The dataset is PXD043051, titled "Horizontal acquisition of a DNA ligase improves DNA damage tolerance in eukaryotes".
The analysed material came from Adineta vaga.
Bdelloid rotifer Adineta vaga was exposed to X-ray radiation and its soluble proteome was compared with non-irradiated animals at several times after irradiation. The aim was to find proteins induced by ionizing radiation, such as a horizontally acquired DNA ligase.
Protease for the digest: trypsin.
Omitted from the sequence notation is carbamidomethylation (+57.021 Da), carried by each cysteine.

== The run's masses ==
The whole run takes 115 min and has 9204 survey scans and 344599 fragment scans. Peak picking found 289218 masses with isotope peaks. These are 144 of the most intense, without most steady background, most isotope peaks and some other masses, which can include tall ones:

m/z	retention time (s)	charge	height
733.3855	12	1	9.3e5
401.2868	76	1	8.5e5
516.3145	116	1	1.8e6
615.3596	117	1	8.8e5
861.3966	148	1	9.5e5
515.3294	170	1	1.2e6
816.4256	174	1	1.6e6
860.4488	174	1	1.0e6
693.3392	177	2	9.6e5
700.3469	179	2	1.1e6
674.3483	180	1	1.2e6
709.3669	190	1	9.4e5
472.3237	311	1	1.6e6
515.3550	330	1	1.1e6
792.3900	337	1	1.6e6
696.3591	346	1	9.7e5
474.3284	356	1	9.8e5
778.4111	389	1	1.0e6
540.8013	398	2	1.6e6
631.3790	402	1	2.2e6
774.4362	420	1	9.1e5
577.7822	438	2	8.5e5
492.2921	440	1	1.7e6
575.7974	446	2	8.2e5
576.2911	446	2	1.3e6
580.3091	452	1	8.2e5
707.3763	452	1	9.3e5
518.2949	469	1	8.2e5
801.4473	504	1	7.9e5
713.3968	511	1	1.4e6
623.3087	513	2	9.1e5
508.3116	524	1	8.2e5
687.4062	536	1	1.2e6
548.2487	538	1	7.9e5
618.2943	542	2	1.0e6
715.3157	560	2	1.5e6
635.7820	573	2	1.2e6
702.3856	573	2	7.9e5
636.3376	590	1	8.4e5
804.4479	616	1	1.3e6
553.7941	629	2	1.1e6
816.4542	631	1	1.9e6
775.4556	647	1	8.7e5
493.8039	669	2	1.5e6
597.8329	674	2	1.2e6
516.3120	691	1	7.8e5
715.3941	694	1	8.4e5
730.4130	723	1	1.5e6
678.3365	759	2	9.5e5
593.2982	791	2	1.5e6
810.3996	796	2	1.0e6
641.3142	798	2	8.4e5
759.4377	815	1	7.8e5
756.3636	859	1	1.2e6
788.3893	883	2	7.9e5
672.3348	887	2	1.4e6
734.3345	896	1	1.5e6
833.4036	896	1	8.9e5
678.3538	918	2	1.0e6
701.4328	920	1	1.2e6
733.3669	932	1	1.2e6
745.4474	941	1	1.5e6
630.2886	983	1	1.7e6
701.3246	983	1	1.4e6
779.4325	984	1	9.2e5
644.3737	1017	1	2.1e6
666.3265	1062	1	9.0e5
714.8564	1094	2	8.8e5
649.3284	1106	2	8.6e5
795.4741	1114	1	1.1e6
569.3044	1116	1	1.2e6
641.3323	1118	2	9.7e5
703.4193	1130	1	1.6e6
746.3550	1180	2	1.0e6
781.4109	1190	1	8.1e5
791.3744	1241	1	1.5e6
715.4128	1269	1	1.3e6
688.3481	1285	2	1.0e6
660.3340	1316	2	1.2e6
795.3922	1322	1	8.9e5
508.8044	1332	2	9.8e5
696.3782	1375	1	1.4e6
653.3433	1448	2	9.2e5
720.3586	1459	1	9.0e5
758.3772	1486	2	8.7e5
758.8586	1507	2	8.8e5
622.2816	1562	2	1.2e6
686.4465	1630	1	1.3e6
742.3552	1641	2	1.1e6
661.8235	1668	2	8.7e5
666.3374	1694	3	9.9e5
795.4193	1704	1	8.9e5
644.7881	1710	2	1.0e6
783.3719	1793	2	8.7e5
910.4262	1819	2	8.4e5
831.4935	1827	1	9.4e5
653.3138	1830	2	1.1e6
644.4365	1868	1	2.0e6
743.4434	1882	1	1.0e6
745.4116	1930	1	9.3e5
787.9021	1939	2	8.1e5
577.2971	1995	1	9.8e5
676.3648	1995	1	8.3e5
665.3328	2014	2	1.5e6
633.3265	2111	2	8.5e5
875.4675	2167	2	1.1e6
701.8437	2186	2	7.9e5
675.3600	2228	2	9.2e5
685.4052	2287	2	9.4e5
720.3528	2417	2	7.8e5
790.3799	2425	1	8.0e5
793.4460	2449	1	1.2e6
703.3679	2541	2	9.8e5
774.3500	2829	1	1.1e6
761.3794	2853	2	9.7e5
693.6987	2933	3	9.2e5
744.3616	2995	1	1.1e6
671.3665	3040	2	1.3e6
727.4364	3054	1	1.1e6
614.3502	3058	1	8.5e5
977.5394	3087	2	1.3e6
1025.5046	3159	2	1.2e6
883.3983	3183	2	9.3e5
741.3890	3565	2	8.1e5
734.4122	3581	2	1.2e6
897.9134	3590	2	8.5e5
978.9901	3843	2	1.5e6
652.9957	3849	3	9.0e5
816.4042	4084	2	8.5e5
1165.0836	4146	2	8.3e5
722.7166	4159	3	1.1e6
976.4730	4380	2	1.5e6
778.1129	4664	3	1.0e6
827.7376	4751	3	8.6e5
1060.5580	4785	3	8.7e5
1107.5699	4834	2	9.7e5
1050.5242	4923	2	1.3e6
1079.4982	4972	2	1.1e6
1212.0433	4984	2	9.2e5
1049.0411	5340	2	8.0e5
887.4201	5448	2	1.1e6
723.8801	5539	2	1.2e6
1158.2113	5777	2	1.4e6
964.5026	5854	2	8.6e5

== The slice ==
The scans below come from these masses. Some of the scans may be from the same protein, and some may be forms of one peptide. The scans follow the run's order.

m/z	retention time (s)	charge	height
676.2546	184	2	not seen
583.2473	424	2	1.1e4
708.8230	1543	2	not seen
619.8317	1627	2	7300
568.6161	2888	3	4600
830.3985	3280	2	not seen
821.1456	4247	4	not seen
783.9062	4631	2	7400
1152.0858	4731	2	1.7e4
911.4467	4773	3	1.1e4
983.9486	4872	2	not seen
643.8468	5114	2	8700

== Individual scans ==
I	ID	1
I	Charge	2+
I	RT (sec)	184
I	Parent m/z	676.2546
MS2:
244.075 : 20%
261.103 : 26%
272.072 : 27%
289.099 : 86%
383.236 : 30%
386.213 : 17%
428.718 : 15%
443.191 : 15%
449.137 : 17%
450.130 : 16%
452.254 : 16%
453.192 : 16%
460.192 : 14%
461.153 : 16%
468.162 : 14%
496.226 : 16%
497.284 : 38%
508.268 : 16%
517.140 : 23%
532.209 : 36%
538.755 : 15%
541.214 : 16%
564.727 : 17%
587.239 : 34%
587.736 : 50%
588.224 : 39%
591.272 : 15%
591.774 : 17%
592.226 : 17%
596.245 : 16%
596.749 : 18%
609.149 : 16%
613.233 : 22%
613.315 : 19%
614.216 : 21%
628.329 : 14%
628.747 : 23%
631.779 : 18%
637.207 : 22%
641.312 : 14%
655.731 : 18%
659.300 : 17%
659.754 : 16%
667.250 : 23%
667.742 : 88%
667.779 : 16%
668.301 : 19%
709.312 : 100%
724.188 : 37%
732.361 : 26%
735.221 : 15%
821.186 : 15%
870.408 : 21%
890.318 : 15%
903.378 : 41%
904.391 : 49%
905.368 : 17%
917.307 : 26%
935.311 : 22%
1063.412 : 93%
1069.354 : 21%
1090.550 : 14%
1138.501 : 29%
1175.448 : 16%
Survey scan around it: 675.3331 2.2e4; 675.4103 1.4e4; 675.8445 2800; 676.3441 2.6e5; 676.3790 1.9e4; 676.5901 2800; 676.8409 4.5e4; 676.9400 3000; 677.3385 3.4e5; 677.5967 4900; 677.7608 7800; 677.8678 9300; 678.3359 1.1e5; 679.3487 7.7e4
Fragment ions:
383.236  y3 +VHK
497.284  y4 +N
628.329  y5 +M
903.378  y7 +CD
1063.412  y8 +C
532.209  y8^2+
596.245  y9^2+ +Q
289.099  b2 +CQ
609.149  b4 +CC
724.188  b5 +D
443.191  y7-H2O^2+
587.239  y9-H2O^2+
587.736  y9-NH3^2+
272.072  b2-NH3
261.103  a2
667.250  precursor-H2O^2+
667.742  precursor-NH3^2+
596.749  y9^2+ isotope
Call: CQCCDMNVHK (0.99)
Protein: Protein kinase C (EDS130_LOCUS26424, A0A814XW38, Adineta ricciae)

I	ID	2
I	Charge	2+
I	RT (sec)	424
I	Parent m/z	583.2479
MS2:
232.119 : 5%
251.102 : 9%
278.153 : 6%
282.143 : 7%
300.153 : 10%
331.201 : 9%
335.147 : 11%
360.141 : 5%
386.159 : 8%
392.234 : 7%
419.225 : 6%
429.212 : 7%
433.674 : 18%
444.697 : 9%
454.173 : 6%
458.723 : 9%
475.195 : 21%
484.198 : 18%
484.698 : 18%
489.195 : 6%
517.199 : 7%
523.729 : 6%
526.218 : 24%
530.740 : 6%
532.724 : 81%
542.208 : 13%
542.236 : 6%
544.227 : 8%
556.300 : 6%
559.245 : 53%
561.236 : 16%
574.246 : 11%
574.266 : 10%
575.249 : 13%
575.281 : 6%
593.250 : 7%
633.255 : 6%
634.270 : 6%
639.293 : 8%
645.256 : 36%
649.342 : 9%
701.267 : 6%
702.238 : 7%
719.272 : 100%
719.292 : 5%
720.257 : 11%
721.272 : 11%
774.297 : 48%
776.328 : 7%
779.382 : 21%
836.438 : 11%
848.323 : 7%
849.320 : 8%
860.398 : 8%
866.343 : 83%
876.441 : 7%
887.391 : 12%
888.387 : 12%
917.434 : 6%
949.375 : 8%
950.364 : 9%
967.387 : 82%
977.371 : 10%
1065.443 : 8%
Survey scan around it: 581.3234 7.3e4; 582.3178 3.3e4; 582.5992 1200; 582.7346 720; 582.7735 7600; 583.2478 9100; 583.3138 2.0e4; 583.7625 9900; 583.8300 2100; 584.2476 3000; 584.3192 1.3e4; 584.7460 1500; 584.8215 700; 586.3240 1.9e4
Fragment ions:
335.147  y2 +CR
559.245  y4 +SH
719.272  y5 +C
360.141  y5^2+
866.343  y6 +F
433.674  y6^2+
967.387  y7 +T
484.198  y7^2+
532.724  y8^2+ +P
300.153  b3 +TPT
542.208  y4-NH3
701.267  y5-H2O
702.238  y5-NH3
848.323  y6-H2O
849.320  y6-NH3
949.375  y7-H2O
950.364  y7-NH3
475.195  y7-H2O^2+
282.143  b3-H2O
429.212  b4-H2O
574.246  precursor-H2O^2+
484.698  y7^2+ isotope
Call: TPTFCSHCR (0.99)
Protein: Protein kinase C (EDS130_LOCUS26424, A0A814XW38, Adineta ricciae)

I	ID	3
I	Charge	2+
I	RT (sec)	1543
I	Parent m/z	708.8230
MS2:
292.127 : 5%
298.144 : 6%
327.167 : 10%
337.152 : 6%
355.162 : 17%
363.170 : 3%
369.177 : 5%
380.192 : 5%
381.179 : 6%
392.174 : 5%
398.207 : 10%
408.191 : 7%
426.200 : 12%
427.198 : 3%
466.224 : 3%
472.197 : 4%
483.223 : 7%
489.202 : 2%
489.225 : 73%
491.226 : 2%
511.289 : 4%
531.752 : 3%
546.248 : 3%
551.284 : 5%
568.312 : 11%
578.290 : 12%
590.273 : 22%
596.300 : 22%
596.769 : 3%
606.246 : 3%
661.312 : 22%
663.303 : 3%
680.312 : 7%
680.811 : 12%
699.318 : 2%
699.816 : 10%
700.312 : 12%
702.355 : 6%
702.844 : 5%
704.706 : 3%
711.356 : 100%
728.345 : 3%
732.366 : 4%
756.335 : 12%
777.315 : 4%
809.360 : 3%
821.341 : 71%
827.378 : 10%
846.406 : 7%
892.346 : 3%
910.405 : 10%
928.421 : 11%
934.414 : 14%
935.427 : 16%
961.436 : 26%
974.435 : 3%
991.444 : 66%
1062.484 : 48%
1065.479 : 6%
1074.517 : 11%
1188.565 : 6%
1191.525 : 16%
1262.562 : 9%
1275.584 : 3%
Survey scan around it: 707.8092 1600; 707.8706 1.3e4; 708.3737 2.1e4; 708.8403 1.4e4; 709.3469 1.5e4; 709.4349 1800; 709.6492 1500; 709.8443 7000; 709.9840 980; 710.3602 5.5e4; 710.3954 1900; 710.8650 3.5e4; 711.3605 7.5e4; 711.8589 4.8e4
Fragment ions:
392.174  y3 +GCR
489.225  y4 +P
661.312  y6 +TA
821.341  y7 +C
934.414  y8 +L
991.444  y9 +G
1062.484  y10 +A
531.752  y10^2+
1191.525  y11 +E
1262.562  y12 +A
680.312  y13^2+ +P
355.162  b4
426.200  b5 +A
483.223  b6 +G
596.300  b7 +L
756.335  b8 +C
928.421  b10 +TA
472.197  y4-NH3
337.152  b4-H2O
408.191  b5-H2O
578.290  b7-H2O
910.405  b10-H2O
327.167  a4
398.207  a5
568.312  a7
728.345  a8
699.816  precursor-H2O^2+
700.312  precursor-NH3^2+
369.177  int PAEA
Call: GPAEAGLCTAPGCR (0.55); GPAEAGLCATPGCR (0.40)
Protein: Uncharacterized protein (EDS130_LOCUS22437, A0A814SI90, Adineta ricciae), if the peptide is right

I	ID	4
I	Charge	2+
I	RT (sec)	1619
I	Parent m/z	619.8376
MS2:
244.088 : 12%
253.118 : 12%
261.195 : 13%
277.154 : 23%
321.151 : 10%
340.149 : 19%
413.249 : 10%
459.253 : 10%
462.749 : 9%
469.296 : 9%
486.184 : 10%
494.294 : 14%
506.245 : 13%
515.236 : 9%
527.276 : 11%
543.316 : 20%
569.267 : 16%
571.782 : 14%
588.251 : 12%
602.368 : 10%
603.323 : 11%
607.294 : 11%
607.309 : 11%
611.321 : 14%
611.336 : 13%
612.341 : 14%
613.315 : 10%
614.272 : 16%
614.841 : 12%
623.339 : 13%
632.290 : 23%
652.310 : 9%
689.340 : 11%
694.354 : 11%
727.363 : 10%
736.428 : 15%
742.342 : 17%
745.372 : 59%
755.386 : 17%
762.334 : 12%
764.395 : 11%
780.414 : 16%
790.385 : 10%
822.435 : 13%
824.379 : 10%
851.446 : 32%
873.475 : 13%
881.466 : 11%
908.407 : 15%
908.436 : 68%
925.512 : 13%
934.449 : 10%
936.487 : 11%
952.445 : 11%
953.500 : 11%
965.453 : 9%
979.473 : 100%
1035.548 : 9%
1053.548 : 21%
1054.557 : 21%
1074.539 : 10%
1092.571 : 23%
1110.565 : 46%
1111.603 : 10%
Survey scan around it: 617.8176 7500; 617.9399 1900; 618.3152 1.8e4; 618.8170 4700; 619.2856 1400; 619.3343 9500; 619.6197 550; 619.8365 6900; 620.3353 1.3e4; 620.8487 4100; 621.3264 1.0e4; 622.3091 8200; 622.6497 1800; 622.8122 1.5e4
Fragment ions:
494.294  y4
736.428  y6 +EL
851.446  y7 +D
1053.548  y9 +TT
527.276  y9^2+
1110.565  y10 +G
632.290  b6
745.372  b7 +L
908.436  b8 +Y
979.473  b9 +A
1092.571  b10 +I
1035.548  y9-H2O
614.272  b6-H2O
727.363  b7-H2O
1074.539  b10-H2O
611.321  precursor-NH3^2+
277.154  int LY
1054.557  y9 isotope
Call: KGTTDELYAIK (0.99)
Protein: Protein kinase C (EDS130_LOCUS26424, A0A814XW38, Adineta ricciae)

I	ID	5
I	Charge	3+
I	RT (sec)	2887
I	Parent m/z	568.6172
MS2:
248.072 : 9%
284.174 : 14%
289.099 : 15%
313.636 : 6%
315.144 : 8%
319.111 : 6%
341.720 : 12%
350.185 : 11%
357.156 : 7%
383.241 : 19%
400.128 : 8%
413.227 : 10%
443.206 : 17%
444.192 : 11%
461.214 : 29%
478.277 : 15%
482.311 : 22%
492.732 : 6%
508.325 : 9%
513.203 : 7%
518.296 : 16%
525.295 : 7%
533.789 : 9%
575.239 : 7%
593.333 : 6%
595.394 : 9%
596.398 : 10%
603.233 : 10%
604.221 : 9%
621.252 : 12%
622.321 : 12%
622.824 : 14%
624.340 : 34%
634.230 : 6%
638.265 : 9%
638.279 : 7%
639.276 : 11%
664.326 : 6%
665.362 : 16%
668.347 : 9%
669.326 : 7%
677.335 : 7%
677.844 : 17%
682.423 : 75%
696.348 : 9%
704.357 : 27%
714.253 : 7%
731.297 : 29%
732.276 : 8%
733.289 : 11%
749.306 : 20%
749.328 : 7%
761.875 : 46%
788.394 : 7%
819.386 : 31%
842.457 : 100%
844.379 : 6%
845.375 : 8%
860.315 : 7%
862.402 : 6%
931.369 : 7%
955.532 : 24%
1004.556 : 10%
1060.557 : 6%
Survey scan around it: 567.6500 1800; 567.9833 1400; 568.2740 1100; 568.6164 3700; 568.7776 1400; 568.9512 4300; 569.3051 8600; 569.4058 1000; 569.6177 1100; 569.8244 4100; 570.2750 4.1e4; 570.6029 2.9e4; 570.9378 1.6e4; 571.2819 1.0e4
Fragment ions:
284.174  y2 +HK
383.241  y3 +V
482.311  y4 +V
595.394  y5 +L
682.423  y6 +S
341.720  y6^2+
842.457  y7 +C
955.532  y8 +I
478.277  y8^2+
622.321  y10^2+ +CQ
788.394  y13^2+ +GFQ
461.214  b4
621.252  b5 +C
749.306  b6 +Q
862.402  b7 +I
533.789  y9-NH3^2+
677.335  y11-H2O^2+
677.844  y11-NH3^2+
315.144  b3-H2O
443.206  b4-H2O
444.192  b4-NH3
603.233  b5-H2O
604.221  b5-NH3
731.297  b6-H2O
732.276  b6-NH3
844.379  b7-H2O
845.375  b7-NH3
248.072  int CS
289.099  int QC
622.824  y10^2+ isotope
Call: QGFQCQICSLVVHK (0.99)
Protein: a variant or close relative of Protein kinase C (EDS130_LOCUS26424, A0A814XW38, Adineta ricciae)

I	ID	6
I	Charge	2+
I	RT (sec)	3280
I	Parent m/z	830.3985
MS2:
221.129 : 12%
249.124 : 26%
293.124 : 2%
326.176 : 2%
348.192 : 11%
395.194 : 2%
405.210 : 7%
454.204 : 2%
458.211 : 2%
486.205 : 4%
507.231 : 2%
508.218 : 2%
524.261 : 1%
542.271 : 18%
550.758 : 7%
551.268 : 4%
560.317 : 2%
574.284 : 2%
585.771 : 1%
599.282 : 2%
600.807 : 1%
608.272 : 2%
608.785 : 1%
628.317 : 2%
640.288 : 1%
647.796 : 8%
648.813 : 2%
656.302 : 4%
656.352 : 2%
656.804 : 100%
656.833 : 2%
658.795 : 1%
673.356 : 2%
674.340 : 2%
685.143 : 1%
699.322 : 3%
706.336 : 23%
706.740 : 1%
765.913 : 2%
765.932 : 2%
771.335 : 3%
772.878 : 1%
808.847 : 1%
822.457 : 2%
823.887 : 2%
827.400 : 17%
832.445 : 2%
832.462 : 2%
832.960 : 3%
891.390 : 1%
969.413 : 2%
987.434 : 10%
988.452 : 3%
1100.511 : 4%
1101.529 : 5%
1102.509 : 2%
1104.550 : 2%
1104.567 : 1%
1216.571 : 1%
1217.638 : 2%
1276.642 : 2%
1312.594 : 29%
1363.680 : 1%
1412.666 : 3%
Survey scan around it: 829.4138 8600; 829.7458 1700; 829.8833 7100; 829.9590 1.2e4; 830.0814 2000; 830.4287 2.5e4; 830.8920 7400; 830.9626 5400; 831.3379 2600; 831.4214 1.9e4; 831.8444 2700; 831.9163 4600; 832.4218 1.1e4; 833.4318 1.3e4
Fragment ions:
405.210  y3 +TER
542.271  y4 +H
827.400  y7 +GLD
987.434  y8 +C
1100.511  y9 +L
550.758  y9^2+
608.272  y10^2+ +D
1312.594  y11 +P
656.804  y11^2+
706.336  y12^2+ +V
249.124  b2 +TF
348.192  b3 +V
673.356  b6 +PDL
524.261  y4-H2O
969.413  y8-H2O
647.796  y11-H2O^2+
221.129  a2
486.205  int PDLC
Call: TFVPDLCGLDHTER (0.99)
Protein: a variant or close relative of Protein kinase C (EDS130_LOCUS26424, A0A814XW38, Adineta ricciae)

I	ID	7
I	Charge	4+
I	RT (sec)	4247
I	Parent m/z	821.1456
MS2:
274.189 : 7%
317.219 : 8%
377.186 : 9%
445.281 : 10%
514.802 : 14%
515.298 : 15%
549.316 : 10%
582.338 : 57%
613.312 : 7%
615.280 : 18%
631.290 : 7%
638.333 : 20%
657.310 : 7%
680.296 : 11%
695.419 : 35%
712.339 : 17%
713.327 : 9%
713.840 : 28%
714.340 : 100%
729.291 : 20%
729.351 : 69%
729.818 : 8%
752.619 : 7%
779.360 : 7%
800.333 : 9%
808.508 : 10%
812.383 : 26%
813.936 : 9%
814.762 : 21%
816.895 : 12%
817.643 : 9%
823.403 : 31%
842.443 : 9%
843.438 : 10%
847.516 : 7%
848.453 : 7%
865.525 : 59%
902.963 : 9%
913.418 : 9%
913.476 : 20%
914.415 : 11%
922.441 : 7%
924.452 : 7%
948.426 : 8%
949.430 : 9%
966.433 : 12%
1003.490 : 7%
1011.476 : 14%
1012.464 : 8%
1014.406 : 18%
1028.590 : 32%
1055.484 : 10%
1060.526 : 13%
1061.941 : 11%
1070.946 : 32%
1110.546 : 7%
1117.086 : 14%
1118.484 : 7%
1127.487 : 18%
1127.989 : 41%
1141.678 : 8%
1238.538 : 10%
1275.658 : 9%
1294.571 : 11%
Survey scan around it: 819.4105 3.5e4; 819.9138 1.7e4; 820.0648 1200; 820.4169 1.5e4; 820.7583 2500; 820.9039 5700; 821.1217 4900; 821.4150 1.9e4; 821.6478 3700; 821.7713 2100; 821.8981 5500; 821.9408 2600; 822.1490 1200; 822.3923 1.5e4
Fragment ions:
317.219  y3 +GLK
445.281  y4 +Q
582.338  y5 +H
695.419  y6 +I
808.508  y7 +L
865.525  y8 +G
1028.590  y9 +Y
514.802  y9^2+
1141.678  y10 +L
848.453  y15^2+
377.186  b3 +FQT
615.280  b5 +HT
966.433  b8 +YTS
1014.406  b17^2+
1070.946  b18^2+ +L
1127.487  b19^2+ +L
948.426  b8-H2O
1294.571  b11-NH3
1061.941  b18-H2O^2+
1118.484  b19-H2O^2+
816.895  precursor-NH3^4+
949.430  b8-H2O isotope
1127.989  b19^2+ isotope
Call: FQTHTYTSPTFCDHCGSLLYGLIHQGLK (0.90)
Protein: Protein kinase C (EDS130_LOCUS26424, A0A814XW38, Adineta ricciae)

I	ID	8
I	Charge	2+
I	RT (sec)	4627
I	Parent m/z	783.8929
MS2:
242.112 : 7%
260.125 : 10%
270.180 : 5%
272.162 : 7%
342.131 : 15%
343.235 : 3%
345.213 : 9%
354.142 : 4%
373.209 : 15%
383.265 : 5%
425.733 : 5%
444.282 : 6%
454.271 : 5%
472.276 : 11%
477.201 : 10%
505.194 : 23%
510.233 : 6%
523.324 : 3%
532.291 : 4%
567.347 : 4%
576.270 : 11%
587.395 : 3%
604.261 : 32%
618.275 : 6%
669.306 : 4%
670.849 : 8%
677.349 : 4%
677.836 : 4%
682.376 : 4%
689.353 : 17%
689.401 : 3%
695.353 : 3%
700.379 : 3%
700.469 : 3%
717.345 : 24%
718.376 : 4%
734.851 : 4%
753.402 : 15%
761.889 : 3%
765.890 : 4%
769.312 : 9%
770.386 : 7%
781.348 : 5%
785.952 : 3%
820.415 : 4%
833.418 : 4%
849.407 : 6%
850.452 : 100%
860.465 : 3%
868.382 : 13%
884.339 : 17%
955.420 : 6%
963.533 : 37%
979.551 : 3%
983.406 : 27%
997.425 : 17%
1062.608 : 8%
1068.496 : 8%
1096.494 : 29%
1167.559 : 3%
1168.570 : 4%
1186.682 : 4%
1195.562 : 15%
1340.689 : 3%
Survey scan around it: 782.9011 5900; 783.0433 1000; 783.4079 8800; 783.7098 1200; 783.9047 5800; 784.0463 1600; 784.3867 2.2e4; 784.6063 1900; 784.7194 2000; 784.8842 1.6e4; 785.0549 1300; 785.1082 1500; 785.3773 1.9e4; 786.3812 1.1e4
Fragment ions: no ion series assigned
Call: unidentified

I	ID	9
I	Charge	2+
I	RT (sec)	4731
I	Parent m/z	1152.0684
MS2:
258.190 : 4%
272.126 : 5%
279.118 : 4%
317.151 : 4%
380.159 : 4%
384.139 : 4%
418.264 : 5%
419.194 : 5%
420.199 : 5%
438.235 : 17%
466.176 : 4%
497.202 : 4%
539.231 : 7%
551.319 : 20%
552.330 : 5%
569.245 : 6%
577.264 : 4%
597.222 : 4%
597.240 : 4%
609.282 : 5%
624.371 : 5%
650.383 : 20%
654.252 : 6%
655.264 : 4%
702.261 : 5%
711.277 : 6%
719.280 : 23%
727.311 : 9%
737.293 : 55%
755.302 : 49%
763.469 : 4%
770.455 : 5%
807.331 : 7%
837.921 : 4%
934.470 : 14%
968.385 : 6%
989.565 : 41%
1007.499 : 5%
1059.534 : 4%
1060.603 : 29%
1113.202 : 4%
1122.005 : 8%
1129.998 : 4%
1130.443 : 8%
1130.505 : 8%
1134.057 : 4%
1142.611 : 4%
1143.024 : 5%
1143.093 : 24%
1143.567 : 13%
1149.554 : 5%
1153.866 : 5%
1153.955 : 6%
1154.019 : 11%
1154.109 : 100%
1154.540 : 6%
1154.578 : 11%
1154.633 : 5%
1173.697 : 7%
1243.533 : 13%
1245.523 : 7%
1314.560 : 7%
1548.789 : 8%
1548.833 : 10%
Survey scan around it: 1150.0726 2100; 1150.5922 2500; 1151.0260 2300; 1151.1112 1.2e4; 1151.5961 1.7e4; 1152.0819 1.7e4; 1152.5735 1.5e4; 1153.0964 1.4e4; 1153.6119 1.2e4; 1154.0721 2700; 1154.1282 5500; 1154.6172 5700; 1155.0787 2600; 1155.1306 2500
Fragment ions:
438.235  y3 +YQK
551.319  y4 +L
650.383  y5 +V
763.469  y6 +I
989.565  y8 +PE
1060.603  y9 +A
1173.697  y10 +I
1548.833  y13 +PDY
1007.499  y17^2+
597.240  b5
654.252  b6 +G
755.302  b7 +T
1130.443  b10 +PDY
1243.533  b11 +I
1314.560  b12 +A
272.126  b3-H2O
419.194  b4-H2O
737.293  b7-H2O
727.311  a7
1143.567  precursor-NH3^2+
466.176  int TFCG
Call: TSTFCGTPDYIAPEIVLYQK (0.99)
Protein: Protein kinase C (EDS130_LOCUS26424, A0A814XW38, Adineta ricciae)

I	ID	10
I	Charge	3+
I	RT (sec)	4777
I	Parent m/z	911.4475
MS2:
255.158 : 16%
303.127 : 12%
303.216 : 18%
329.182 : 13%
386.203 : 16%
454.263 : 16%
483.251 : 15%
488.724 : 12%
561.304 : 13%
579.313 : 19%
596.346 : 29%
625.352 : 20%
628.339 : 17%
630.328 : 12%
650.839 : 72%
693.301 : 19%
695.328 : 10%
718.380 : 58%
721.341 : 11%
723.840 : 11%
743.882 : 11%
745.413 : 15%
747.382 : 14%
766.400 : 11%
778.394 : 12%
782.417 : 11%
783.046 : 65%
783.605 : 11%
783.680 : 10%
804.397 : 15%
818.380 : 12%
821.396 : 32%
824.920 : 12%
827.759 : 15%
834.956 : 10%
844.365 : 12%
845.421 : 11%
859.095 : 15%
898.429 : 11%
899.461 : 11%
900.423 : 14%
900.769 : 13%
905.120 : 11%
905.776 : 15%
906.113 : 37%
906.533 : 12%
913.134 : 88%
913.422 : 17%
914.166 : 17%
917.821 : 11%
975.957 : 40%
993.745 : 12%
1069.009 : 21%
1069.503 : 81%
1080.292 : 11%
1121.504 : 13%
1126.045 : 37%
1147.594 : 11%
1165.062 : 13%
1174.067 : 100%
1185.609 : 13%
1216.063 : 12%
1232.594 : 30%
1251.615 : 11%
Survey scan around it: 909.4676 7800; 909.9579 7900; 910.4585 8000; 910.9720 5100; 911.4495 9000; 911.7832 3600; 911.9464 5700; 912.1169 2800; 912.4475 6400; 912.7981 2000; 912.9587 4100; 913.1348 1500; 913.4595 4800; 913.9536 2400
Fragment ions:
303.216  y2 +KR
804.397  y6
975.957  y16^2+
1069.009  y17^2+ +W
1174.067  y19^2+ +PL
386.203  b4
483.251  b5 +P
596.346  b6 +L
782.417  b7 +W
1165.062  y19-H2O^2+
579.313  b6-NH3
905.776  precursor-NH3^3+
329.182  int TLN
906.113  precursor-NH3^3+ isotope
Call: GTLNPLWNDNFTIDLVDDDRDKR (0.90)
Protein: Protein kinase C (EDS130_LOCUS26424, A0A814XW38, Adineta ricciae)

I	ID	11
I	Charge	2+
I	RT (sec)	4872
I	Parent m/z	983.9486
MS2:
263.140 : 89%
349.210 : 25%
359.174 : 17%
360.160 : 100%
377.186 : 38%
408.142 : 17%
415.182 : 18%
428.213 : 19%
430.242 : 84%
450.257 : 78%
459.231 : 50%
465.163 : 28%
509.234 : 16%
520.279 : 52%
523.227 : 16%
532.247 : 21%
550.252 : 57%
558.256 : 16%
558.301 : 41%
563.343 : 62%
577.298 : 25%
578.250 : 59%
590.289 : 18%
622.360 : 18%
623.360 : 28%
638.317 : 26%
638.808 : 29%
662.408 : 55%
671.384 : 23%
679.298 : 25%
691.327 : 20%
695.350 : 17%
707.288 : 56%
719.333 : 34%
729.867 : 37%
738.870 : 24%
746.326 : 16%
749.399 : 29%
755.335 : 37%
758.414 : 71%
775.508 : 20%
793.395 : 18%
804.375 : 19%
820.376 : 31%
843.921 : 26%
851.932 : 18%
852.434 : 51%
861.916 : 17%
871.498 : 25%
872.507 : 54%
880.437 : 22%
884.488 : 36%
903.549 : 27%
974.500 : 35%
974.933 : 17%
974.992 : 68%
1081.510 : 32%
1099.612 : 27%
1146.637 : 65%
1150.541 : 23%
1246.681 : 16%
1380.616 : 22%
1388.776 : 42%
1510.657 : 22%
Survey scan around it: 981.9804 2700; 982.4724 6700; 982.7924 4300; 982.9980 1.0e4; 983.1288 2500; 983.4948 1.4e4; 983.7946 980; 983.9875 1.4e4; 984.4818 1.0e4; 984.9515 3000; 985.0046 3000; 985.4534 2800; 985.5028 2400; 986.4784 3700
Fragment ions:
520.279  y4
793.395  y6 +CI
1150.541  y9 +DLE
1380.616  y11 +DD
804.375  y13^2+ +VQ
360.160  b3 +DMI
459.231  b4 +V
746.326  y12-NH3^2+
974.933  precursor-H2O^2+
Call: DMIVQDDDLECIMIEK (0.90)
Protein: Protein kinase C (EDS130_LOCUS26424, A0A814XW38, Adineta ricciae)
Looks chimeric with: YEDGIEINEQIVITTTK, charge 2, m/z 983.51; its peaks: y3 349.210, b3 408.142, y4 450.257, b4 465.163, y5 563.343, b5 578.250, y6 662.408, b6 707.288, b7 820.376, y8 903.549, y10 1146.637, y12 1388.776

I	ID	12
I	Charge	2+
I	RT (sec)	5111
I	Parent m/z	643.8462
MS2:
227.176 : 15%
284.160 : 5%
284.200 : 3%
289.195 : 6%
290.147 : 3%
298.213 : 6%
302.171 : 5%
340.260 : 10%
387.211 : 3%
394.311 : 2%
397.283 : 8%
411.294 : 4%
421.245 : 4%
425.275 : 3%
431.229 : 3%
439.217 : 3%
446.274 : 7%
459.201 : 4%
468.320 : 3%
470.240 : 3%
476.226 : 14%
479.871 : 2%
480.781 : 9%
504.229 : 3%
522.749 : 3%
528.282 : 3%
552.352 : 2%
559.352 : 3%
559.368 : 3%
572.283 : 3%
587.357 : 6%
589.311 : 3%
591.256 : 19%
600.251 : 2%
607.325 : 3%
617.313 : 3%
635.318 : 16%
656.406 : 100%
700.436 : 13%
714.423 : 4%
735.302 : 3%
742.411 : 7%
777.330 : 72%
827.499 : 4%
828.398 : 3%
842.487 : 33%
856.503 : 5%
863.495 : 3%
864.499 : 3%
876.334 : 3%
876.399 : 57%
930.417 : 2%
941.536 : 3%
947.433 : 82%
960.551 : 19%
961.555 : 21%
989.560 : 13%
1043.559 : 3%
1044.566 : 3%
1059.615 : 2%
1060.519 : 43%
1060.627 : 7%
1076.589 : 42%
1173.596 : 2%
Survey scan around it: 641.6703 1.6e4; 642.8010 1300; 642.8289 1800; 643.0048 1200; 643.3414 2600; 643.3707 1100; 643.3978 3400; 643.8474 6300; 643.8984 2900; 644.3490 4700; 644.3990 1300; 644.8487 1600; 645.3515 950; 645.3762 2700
Fragment ions:
290.147  y2 +DR
476.226  y3 +W
591.256  y4 +D
777.330  y5 +W
876.399  y6 +V
947.433  y7 +A
1060.519  y8 +I
1173.596  y9 +L
227.176  b2 +LL
340.260  b3 +I
411.294  b4 +A
459.201  y3-NH3
930.417  y7-NH3
298.213  int LIA
397.283  int LIAV
Call: LLIAVWDWDR (0.99)
Protein: Protein kinase C (EDS130_LOCUS26424, A0A814XW38, Adineta ricciae)

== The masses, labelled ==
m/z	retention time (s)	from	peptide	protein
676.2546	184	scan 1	CQCCDMNVHK	Protein kinase C (A0A814XW38)
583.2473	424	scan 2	TPTFCSHCR	Protein kinase C (A0A814XW38)
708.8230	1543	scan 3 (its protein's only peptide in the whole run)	GPAEAGLCTAPGCR (uncertain)	Uncharacterized protein (A0A814SI90), if the peptide is right (rests on one peptide)
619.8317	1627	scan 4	KGTTDELYAIK	Protein kinase C (A0A814XW38)
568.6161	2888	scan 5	QGFQCQICSLVVHK	a variant or close relative of Protein kinase C (A0A814XW38)
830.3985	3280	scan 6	TFVPDLCGLDHTER	a variant or close relative of Protein kinase C (A0A814XW38)
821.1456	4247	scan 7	FQTHTYTSPTFCDHCGSLLYGLIHQGLK	Protein kinase C (A0A814XW38)
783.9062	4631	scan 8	no label	-
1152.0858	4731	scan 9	TSTFCGTPDYIAPEIVLYQK	Protein kinase C (A0A814XW38)
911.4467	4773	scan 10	GTLNPLWNDNFTIDLVDDDRDKR	Protein kinase C (A0A814XW38)
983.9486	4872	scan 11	DMIVQDDDLECIMIEK	Protein kinase C (A0A814XW38)
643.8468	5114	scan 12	LLIAVWDWDR	Protein kinase C (A0A814XW38)

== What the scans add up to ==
- Scans 1, 2, 4, 5, 6, 7, 9, 10, 11 and 12: 10 peptides of Protein kinase C (EDS130_LOCUS26424, A0A814XW38, Adineta ricciae) or of its close relatives.